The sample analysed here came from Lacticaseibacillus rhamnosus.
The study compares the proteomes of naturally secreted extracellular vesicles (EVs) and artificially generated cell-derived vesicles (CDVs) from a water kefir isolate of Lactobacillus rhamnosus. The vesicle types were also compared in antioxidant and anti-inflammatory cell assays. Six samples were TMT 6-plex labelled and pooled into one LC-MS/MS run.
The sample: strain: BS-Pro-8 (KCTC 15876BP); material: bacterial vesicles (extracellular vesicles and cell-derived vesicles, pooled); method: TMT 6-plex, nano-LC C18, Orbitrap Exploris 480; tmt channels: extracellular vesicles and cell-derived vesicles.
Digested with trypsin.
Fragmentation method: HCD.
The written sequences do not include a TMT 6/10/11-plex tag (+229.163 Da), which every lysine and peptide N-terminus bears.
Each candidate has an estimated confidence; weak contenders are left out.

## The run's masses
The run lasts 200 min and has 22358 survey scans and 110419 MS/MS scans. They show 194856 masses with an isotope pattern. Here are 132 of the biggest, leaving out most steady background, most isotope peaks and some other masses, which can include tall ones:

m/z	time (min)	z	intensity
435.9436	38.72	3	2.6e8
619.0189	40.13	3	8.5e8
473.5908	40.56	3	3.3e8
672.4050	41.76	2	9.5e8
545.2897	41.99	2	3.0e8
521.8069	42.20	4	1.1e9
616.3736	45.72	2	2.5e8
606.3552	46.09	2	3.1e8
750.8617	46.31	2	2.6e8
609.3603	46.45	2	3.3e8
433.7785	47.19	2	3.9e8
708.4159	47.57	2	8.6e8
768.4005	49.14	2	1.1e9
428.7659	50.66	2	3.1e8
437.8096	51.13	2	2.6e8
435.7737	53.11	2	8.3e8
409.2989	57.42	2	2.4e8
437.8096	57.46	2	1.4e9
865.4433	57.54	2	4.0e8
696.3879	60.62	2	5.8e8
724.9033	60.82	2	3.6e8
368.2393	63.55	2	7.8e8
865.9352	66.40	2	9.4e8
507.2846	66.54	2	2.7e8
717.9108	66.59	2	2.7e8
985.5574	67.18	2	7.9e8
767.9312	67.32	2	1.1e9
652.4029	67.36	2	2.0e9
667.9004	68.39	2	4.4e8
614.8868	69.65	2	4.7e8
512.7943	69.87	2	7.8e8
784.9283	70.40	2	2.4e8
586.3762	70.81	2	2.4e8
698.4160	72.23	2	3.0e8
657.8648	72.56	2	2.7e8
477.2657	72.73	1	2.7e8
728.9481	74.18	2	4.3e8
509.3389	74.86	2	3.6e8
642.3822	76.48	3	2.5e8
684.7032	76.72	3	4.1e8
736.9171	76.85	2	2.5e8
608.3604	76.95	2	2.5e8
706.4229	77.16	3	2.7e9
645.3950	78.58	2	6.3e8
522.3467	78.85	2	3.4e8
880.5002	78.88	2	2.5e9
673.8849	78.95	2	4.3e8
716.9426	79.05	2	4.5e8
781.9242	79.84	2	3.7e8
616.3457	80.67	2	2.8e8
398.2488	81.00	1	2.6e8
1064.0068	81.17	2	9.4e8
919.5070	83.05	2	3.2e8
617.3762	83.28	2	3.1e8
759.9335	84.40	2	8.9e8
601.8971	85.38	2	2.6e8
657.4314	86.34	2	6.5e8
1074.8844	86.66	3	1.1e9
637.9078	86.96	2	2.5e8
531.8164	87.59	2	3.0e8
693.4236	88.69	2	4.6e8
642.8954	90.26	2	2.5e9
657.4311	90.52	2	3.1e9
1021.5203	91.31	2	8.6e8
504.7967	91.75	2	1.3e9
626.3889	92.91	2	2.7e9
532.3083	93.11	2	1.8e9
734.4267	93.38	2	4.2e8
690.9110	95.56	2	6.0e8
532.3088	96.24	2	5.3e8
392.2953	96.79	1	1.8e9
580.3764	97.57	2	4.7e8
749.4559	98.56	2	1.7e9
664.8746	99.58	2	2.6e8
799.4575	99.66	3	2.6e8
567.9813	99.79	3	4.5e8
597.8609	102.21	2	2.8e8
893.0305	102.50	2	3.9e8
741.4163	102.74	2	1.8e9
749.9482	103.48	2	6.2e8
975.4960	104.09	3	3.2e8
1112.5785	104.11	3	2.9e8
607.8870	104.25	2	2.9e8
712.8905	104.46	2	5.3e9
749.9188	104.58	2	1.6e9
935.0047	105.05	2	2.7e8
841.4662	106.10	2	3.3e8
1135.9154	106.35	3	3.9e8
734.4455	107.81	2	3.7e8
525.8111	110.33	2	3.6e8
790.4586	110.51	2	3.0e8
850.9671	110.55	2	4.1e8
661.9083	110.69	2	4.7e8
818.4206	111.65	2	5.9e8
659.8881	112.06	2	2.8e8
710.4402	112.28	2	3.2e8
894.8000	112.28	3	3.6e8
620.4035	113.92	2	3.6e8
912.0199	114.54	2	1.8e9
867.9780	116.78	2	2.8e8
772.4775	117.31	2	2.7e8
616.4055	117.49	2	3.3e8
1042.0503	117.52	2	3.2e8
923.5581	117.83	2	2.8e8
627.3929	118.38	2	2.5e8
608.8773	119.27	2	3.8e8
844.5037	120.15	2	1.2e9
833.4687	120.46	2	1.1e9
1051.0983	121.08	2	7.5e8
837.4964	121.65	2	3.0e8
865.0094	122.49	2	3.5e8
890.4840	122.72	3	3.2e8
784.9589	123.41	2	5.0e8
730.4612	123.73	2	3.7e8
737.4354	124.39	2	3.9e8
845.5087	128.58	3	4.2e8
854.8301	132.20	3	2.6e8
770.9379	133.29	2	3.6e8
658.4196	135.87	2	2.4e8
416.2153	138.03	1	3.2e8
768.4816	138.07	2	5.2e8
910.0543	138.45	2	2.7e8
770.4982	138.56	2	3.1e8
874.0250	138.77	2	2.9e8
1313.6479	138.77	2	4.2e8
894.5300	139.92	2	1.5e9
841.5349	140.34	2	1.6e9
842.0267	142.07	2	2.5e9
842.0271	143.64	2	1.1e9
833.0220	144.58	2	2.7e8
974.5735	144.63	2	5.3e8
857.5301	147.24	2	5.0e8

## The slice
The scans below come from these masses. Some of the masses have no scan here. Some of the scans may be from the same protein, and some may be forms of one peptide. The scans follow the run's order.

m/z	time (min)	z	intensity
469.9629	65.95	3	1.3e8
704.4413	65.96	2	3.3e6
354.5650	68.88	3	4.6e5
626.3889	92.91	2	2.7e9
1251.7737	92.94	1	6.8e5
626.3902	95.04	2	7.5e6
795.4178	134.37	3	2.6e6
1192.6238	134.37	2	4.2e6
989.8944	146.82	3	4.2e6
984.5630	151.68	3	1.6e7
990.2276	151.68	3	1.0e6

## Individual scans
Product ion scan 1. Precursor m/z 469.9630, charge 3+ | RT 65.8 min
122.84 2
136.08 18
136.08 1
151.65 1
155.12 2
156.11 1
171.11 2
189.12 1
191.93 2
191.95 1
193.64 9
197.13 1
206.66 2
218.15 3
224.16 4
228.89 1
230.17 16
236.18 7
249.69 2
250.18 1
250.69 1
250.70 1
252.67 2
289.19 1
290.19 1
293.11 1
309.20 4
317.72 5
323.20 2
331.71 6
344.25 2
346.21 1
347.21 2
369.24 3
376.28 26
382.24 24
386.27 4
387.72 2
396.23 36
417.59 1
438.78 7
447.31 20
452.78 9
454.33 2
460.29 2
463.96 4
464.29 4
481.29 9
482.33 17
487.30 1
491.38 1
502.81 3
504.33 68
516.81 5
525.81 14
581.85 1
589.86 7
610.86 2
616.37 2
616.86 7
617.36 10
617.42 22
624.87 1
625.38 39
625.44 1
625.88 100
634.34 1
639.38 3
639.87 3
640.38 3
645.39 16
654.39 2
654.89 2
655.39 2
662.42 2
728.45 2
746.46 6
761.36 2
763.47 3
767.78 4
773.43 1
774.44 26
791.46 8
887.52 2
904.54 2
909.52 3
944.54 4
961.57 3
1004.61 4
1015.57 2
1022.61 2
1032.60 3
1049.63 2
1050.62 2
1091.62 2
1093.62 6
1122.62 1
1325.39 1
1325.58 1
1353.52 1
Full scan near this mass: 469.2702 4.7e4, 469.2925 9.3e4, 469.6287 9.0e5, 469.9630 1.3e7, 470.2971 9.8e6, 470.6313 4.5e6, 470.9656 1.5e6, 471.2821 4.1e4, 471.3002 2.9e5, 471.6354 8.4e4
Peak annotations:
376.28  y1 +K
447.31  y2 +A
224.16  y2^2
504.33  y3 +G
252.67  y3^2
617.42  y4 +L
746.46  y5 +E
909.52  y6 +Y
1022.61  y7 +I
386.27  b1 +R
193.64  b1^2
250.18  b2^2 +I
662.42  b3 +Y
331.71  b3^2
791.46  b4 +E
396.23  b4^2
904.54  b5 +L
452.78  b5^2
961.57  b6 +G
481.29  b6^2
1032.60  b7 +A
516.81  b7^2
728.45  y5-H2O
482.33  b2-NH3
645.39  b3-NH3
323.20  b3-NH3^2
774.44  b4-NH3
387.72  b4-NH3^2
887.52  b5-NH3
944.54  b6-NH3
1015.57  b7-NH3
763.47  a4
1004.61  a7
463.96  precursor-H2O^3
171.11  int(LG)
293.11  int(YE)
136.08  immonium Y
230.17  intact tag
464.29  precursor-H2O^3 13C
Rank 1: RIYELGAK
Confidence: 99%

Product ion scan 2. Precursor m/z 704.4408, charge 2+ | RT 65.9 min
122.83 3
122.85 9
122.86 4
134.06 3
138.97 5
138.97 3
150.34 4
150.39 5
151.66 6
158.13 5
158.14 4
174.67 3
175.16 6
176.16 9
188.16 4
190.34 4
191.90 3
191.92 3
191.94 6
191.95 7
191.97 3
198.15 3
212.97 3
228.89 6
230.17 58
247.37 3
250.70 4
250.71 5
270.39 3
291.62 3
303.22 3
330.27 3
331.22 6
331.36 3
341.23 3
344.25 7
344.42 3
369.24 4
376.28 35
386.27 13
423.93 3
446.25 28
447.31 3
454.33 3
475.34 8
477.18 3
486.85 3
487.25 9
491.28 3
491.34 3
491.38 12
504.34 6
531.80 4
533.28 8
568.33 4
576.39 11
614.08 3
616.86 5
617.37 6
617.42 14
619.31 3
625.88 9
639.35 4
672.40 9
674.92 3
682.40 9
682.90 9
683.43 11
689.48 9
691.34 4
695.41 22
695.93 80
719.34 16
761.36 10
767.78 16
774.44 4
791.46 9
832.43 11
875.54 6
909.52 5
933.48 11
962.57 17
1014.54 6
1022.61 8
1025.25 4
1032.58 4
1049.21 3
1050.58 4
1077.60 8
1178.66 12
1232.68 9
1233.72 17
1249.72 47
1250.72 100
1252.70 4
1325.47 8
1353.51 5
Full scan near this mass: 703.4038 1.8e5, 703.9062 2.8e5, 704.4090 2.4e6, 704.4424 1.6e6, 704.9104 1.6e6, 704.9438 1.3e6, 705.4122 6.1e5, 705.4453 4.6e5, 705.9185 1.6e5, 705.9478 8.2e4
The same neutral mass as scan 1, at another charge and at about the same time. Recurring here: that scan's b1, b4, y1, y2, y3, y4, y6 and y7.
Peak annotations:
376.28  y1 +K
447.31  y2 +A
504.34  y3 +G
617.42  y4 +L
909.52  y6 +YE
1022.61  y7 +I
386.27  b1 +R
791.46  b4 +IYE
774.44  b4-NH3
695.93  precursor-NH3^2
230.17  intact tag
Rank 1: RIYELGAK
Confidence: 99%
Further peaks fit a co-eluting peptide: TDSGELTVK (2+, m/z 704.41): b2 446.25, y2 475.34, b3 533.28, y3 576.39, y4 689.48, b5 719.34, b6 832.43, y6 875.54, b7 933.48, y7 962.57, y8 1077.60

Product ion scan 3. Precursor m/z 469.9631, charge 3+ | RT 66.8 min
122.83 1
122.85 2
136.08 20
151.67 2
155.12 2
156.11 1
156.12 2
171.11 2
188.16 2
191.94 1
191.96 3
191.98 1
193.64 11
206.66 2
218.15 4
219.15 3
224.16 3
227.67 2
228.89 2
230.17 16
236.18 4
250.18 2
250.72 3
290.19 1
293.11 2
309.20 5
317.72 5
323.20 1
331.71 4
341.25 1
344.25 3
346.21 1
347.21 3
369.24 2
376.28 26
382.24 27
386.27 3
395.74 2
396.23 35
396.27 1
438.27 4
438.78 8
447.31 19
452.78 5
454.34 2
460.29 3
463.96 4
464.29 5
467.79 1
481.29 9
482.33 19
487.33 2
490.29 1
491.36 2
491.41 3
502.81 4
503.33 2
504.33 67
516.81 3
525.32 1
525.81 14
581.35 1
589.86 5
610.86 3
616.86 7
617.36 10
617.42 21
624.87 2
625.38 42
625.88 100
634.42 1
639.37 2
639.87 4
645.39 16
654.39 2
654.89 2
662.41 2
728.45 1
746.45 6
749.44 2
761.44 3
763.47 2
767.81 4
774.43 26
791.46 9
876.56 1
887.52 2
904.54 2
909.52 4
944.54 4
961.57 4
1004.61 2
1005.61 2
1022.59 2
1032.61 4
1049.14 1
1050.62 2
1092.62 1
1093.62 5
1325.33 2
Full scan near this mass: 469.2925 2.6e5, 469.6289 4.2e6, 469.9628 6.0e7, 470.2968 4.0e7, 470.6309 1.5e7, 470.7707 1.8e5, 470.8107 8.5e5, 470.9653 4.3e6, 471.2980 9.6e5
The same precursor as scan 1. Shared peaks include that scan's b7, b7^2, y1, y2, y2^2, y3, y4 and y6.
Peak annotations:
376.28  y1 +K
447.31  y2 +A
224.16  y2^2
504.33  y3 +G
617.42  y4 +L
909.52  y6 +YE
386.27  b1 +R
193.64  b1^2
250.18  b2^2 +I
662.41  b3 +Y
331.71  b3^2
791.46  b4 +E
396.23  b4^2
904.54  b5 +L
452.78  b5^2
961.57  b6 +G
481.29  b6^2
1032.61  b7 +A
516.81  b7^2
728.45  y5-H2O
482.33  b2-NH3
645.39  b3-NH3
323.20  b3-NH3^2
774.43  b4-NH3
887.52  b5-NH3
944.54  b6-NH3
634.42  a3
763.47  a4
1004.61  a7
463.96  precursor-H2O^3
171.11  int(LG)
293.11  int(YE)
136.08  immonium Y
230.17  intact tag
464.29  precursor-H2O^3 13C
1005.61  a7 13C
Rank 1: RIYELGAK
Confidence: 99%

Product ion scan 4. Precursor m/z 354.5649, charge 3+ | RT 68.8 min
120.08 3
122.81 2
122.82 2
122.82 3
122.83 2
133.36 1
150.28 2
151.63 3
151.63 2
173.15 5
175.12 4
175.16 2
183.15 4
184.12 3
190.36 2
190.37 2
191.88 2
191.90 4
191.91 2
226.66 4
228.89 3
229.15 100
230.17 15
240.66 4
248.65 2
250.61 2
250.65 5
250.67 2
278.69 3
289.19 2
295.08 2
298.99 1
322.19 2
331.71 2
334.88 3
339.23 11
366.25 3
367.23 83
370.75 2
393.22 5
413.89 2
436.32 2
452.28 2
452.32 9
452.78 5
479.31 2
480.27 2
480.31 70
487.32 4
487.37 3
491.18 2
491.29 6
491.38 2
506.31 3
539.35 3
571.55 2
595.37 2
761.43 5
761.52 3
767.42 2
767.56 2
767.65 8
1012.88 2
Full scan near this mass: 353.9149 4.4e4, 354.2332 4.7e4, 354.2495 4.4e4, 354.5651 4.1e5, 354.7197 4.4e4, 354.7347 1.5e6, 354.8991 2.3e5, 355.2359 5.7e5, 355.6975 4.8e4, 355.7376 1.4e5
Peak annotations:
175.12  y1 +R
322.19  y2 +F
393.22  y3 +A
506.31  y4 +L
331.71  y5^2 +R
278.69  b3^2 +IGR
370.75  b5^2 +LA
539.35  b3-NH3
120.08  immonium F
230.17  intact tag
Rank 1: IGRLAFR
Confidence: 90%

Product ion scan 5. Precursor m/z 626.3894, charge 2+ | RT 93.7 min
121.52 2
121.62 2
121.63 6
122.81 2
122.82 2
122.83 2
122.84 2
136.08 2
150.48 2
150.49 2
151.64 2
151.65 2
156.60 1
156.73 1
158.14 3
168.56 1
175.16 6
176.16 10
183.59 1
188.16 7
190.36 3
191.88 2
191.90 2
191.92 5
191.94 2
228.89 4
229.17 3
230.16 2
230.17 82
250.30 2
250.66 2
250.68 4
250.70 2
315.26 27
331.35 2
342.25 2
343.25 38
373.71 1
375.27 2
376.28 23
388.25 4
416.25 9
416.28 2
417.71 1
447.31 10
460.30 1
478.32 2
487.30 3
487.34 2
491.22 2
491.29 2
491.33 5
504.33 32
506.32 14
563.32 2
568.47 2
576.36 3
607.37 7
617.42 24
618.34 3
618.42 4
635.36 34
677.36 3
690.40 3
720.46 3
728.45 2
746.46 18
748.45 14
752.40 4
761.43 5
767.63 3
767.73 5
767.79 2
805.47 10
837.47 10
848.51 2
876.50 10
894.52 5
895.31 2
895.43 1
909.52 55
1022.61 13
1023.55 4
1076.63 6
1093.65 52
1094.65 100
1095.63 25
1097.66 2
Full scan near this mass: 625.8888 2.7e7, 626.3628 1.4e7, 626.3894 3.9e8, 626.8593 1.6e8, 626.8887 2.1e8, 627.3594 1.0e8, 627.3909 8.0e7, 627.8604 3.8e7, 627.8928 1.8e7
Relative to scan 2, this peptide measures about 156.10 Da lighter. The peaks in common include scan 2's y1, y2, y3, y4 and y6. Moved by the same mass: that scan's b4 to 635.36 (b3 here).
Peak annotations:
376.28  y1 +K
447.31  y2 +A
504.33  y3 +G
617.42  y4 +L
746.46  y5 +E
909.52  y6 +Y
343.25  b1 +I
506.32  b2 +Y
635.36  b3 +E
748.45  b4 +L
805.47  b5 +G
876.50  b6 +A
728.45  y5-H2O
315.26  a1
478.32  a2
607.37  a3
848.51  a6
136.08  immonium Y
230.17  intact tag
Rank 1: IYELGAK
Confidence: 99%

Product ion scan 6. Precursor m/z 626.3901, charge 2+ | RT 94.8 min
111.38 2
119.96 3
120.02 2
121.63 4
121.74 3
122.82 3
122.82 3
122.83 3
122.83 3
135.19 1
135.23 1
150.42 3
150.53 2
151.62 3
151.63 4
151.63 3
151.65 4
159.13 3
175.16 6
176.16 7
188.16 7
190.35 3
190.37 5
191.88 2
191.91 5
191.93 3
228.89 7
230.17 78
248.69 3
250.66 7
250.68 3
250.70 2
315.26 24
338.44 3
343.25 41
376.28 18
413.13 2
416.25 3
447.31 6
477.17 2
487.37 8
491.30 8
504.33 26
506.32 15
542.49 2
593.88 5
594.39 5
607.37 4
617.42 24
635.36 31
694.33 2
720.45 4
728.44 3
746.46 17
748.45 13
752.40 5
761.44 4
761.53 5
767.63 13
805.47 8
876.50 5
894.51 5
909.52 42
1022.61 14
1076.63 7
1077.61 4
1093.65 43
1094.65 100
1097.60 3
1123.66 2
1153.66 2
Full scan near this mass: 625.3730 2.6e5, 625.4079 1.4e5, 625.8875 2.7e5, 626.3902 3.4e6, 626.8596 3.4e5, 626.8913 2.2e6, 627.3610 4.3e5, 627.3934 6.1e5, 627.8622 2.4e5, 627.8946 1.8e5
Same precursor as scan 5. Recurring here: that scan's b5, b6, y1, y2, y3, y4, y5 and y6.
Peak annotations:
376.28  y1 +K
447.31  y2 +A
504.33  y3 +G
617.42  y4 +L
746.46  y5 +E
909.52  y6 +Y
343.25  b1 +I
506.32  b2 +Y
635.36  b3 +E
748.45  b4 +L
805.47  b5 +G
876.50  b6 +A
315.26  a1
607.37  a3
720.45  a4
230.17  intact tag
Rank 1: IYELGAK
Confidence: 99%

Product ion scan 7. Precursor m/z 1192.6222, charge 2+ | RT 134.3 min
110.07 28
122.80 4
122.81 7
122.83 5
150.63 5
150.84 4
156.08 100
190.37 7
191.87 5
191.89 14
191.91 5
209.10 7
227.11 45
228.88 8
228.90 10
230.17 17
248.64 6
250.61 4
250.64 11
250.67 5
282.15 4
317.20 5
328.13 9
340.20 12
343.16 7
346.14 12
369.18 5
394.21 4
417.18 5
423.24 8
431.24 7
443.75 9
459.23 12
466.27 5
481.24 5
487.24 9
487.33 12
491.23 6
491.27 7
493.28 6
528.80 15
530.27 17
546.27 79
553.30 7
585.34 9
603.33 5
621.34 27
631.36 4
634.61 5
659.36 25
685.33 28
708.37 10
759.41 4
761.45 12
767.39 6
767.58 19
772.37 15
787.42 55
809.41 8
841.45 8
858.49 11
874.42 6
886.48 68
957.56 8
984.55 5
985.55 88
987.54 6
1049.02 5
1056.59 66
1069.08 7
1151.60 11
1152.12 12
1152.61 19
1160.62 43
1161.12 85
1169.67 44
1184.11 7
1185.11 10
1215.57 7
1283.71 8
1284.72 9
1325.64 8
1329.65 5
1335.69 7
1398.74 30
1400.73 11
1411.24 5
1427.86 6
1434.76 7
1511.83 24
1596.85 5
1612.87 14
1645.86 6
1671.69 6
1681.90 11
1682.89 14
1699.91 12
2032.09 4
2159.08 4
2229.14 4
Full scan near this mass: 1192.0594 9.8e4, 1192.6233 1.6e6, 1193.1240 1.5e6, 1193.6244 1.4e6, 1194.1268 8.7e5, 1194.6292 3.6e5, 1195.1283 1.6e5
Peak annotations:
156.08  y1 +H
227.11  y2 +A
340.20  y3 +L
487.24  y4 +M(ox)
685.33  y6 +PT
772.37  y7 +S
1215.57  y11
317.20  b1 +S
431.24  b2 +N
546.27  b3 +D
659.36  b4 +I
787.42  b5 +Q
886.48  b6 +V
985.55  b7 +V
1056.59  b8 +A
1169.67  b9 +I
1283.71  b10 +N
1398.74  b11 +D
1511.83  b12 +L
1612.87  b13 +T
1699.91  b14 +S
209.10  y2-H2O
423.24  y4-CH4SO
621.34  y6-CH4SO
708.37  y7-CH4SO
1335.69  y13-CH4SO
1434.76  y14-CH4SO
1681.90  b14-H2O
1682.89  b14-NH3
631.36  a4
759.41  a5
858.49  a6
957.56  a7
1160.62  precursor-CH4SO^2
1184.11  precursor-NH3^2
328.13  int(PTM(ox)-H2O)
343.16  int(NDI)
346.14  int(PTM(ox))
459.23  int(PTM(ox)L)
530.27  int(PTM(ox)LA)
110.07  immonium H
230.17  intact tag
1161.12  precursor-CH4SO^2 13C
1284.72  b10 13C
Rank 1: SNDIQVVAINDLTSPTM(ox)LAH
Confidence: 99%

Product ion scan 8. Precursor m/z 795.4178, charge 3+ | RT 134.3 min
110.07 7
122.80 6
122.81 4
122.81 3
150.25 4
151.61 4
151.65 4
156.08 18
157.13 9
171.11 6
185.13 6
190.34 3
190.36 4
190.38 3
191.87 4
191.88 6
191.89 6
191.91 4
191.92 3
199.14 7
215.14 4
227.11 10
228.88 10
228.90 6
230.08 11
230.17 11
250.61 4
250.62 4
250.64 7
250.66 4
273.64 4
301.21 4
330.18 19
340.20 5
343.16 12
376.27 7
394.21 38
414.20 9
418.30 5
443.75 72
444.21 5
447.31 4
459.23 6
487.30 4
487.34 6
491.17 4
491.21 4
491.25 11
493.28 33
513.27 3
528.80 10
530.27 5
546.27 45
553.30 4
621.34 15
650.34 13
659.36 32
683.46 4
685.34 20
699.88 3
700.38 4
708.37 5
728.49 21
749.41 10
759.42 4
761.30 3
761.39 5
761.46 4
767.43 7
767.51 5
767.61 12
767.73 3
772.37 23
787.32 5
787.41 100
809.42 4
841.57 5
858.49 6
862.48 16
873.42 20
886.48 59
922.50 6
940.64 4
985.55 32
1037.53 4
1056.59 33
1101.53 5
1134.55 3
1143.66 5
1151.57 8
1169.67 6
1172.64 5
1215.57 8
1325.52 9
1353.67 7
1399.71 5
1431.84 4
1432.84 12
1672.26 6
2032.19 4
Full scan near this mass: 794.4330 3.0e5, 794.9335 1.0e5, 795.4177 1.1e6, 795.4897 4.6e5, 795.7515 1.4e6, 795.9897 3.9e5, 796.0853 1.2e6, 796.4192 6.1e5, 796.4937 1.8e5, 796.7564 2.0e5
The same neutral mass as scan 7, at another charge and at about the same time. Shared peaks include scan 7's b8, b9, y1, y2, y3, y6, y7 and y11.
Peak annotations:
156.08  y1 +H
227.11  y2 +A
340.20  y3 +L
685.34  y6 +PTM(ox)
772.37  y7 +S
873.42  y8 +T
1101.53  y10 +DL
1215.57  y11 +N
546.27  b3 +SND
659.36  b4 +I
787.41  b5 +Q
886.48  b6 +V
985.55  b7 +V
1056.59  b8 +A
1169.67  b9 +I
621.34  y6-CH4SO
708.37  y7-CH4SO
809.42  y8-CH4SO
922.50  y9-CH4SO
1037.53  y10-CH4SO
1151.57  y11-CH4SO
759.42  a5
858.49  a6
343.16  int(NDI)
414.20  int(AIND)
444.21  int(NDLT)
459.23  int(PTM(ox)L)
530.27  int(PTM(ox)LA)
110.07  immonium H
230.17  intact tag
Rank 1: SNDIQVVAINDLTSPTM(ox)LAH
Confidence: 99%

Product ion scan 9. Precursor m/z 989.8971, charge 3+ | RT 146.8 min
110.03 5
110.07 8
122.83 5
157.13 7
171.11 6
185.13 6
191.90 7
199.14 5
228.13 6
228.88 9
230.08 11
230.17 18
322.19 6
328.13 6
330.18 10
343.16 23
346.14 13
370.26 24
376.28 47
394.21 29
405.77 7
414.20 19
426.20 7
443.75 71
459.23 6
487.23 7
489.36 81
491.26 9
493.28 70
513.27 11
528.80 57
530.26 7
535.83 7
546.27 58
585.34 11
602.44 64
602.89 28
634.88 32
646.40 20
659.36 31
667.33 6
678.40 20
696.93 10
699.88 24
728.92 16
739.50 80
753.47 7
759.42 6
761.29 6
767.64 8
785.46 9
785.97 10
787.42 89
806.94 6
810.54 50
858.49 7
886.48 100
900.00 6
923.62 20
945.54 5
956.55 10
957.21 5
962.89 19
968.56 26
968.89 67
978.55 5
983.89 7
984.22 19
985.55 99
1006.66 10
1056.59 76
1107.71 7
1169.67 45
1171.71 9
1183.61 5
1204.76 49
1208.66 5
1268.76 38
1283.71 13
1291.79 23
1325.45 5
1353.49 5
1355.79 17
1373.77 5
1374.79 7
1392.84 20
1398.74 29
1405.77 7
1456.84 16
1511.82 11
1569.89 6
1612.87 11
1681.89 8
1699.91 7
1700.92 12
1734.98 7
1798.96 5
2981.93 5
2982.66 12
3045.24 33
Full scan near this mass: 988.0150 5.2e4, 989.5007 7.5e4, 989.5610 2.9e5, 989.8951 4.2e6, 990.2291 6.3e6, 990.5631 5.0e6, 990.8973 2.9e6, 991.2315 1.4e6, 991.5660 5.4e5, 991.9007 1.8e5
Compared with scan 8, this peptide measures about 583.44 Da heavier. The peaks in common include scan 8's b3, b4, b5, b6, b7, b8 and b9. Moved by the same mass: that scan's y1 to 739.50 (y4 here), y2 to 810.54 (y5 here), y3 to 923.62 (y6 here), y6 to 1268.76 (y9 here), y7 to 1355.79 (y10 here).
Peak annotations:
376.28  y1 +K
489.36  y2 +L
602.44  y3 +L
739.50  y4 +H
370.26  y4^2
810.54  y5 +A
405.77  y5^2
923.62  y6 +L
535.83  y7^2 +M(ox)
1171.71  y8 +T
1268.76  y9 +P
634.88  y9^2
1355.79  y10 +S
678.40  y10^2
1456.84  y11 +T
728.92  y11^2
785.46  y12^2 +L
900.00  y14^2 +ND
956.55  y15^2 +I
546.27  b3 +SND
659.36  b4 +I
787.42  b5 +Q
886.48  b6 +V
985.55  b7 +V
1056.59  b8 +A
1169.67  b9 +I
1283.71  b10 +N
1398.74  b11 +D
1511.82  b12 +L
1612.87  b13 +T
1699.91  b14 +S
1183.61  b20^2
1006.66  y7-CH4SO
1107.71  y8-CH4SO
1204.76  y9-CH4SO
602.89  y9-CH4SO^2
1291.79  y10-CH4SO
646.40  y10-CH4SO^2
1392.84  y11-CH4SO
696.93  y11-CH4SO^2
753.47  y12-CH4SO^2
1681.89  b14-H2O
759.42  a5
858.49  a6
968.56  precursor-CH4SO^3
983.89  precursor-H2O^3
984.22  precursor-NH3^3
157.13  int(AI-CO)
171.11  int(VA)
185.13  int(AI)
199.14  int(VV)
228.13  int(QV)
230.08  int(ND)
322.19  int(LAH)
328.13  int(PTM(ox)-H2O)
343.16  int(NDI)
346.14  int(PTM(ox))
414.20  int(AIND)
459.23  int(PTM(ox)L)
530.26  int(PTM(ox)LA)
667.33  int(PTM(ox)LAH)
110.07  immonium H
230.17  intact tag
785.97  y12^2 13C
968.89  precursor-CH4SO^3 13C
1700.92  b14 13C
Rank 1: SNDIQVVAINDLTSPTM(ox)LAHLLK
Confidence: 99%

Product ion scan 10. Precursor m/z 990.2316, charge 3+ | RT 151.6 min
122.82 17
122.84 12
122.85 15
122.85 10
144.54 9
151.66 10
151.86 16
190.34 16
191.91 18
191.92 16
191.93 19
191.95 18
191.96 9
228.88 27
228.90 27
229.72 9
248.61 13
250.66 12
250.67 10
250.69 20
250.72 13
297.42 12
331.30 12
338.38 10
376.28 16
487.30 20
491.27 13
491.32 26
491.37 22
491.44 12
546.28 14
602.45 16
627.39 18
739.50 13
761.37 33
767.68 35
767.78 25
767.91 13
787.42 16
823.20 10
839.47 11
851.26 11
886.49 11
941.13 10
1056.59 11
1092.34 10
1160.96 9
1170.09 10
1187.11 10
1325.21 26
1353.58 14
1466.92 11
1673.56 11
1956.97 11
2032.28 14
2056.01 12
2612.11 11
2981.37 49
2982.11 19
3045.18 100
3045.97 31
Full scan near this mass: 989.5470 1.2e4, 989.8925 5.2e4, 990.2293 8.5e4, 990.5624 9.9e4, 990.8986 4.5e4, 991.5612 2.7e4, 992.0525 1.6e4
Peak annotations:
376.28  y1 +K
602.45  y3 +LL
739.50  y4 +H
546.28  b3 +SND
787.42  b5 +IQ
886.49  b6 +V
1056.59  b8 +VA
Rank 1: SNDIQVVAINDLTSPTM(ox)LAHLLK picked at isotope +1
Confidence: 85%

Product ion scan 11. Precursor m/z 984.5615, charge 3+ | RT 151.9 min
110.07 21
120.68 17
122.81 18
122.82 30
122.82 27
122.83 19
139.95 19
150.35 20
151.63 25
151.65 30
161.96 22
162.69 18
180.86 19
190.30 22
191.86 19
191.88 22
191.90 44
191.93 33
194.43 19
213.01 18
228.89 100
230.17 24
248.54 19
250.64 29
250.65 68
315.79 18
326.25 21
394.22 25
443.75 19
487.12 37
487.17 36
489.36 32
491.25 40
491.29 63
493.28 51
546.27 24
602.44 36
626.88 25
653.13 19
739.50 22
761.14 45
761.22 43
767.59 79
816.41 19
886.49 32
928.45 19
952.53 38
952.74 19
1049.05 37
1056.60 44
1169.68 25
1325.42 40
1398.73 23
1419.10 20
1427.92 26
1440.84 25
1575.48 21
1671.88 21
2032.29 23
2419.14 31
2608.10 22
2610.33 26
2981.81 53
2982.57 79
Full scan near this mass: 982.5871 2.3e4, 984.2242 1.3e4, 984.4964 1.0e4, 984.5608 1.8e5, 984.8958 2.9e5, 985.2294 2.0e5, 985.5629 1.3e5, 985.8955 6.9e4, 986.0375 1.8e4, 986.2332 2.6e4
Compared with scan 9, the neutral mass is about 16.01 Da lighter. Shared peaks include that scan's b3, b6, b8, b9, b11, y2, y3 and y4. Shifted by that mass, divided by the ion's charge: scan 9's y9^2 to 626.88, y11 to 1440.84.
Peak annotations:
489.36  y2 +LK
602.44  y3 +L
739.50  y4 +H
626.88  y9^2
1440.84  y11 +TS
546.27  b3 +SND
886.49  b6 +IQV
1056.60  b8 +VA
1169.68  b9 +I
1398.73  b11 +ND
110.07  immonium H
230.17  intact tag
Rank 1: SNDIQVVAINDLTSPTMLAHLLK
Confidence: 90%

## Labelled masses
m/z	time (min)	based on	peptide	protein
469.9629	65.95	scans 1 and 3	RIYELGAK	gap
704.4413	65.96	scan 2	RIYELGAK	gap
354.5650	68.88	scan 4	IGRLAFR	gap
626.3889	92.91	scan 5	IYELGAK	gap
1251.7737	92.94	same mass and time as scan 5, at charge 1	IYELGAK	gap
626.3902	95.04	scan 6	IYELGAK	gap
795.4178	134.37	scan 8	SNDIQVVAINDLTSPTM(ox)LAH	gap
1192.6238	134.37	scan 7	SNDIQVVAINDLTSPTM(ox)LAH	gap
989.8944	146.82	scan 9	SNDIQVVAINDLTSPTM(ox)LAHLLK	gap
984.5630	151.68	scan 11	SNDIQVVAINDLTSPTMLAHLLK	gap
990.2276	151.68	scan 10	SNDIQVVAINDLTSPTM(ox)LAHLLK picked at isotope +1	gap

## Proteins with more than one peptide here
- Scans 1, 2, 3, 4, 5, 6, 7, 8, 9, 10 and 11: 5 peptides of Glyceraldehyde-3-phosphate dehydrogenase (gap, A0A0E3CRJ7). These scans cover residues 13-50 of its 340 residues.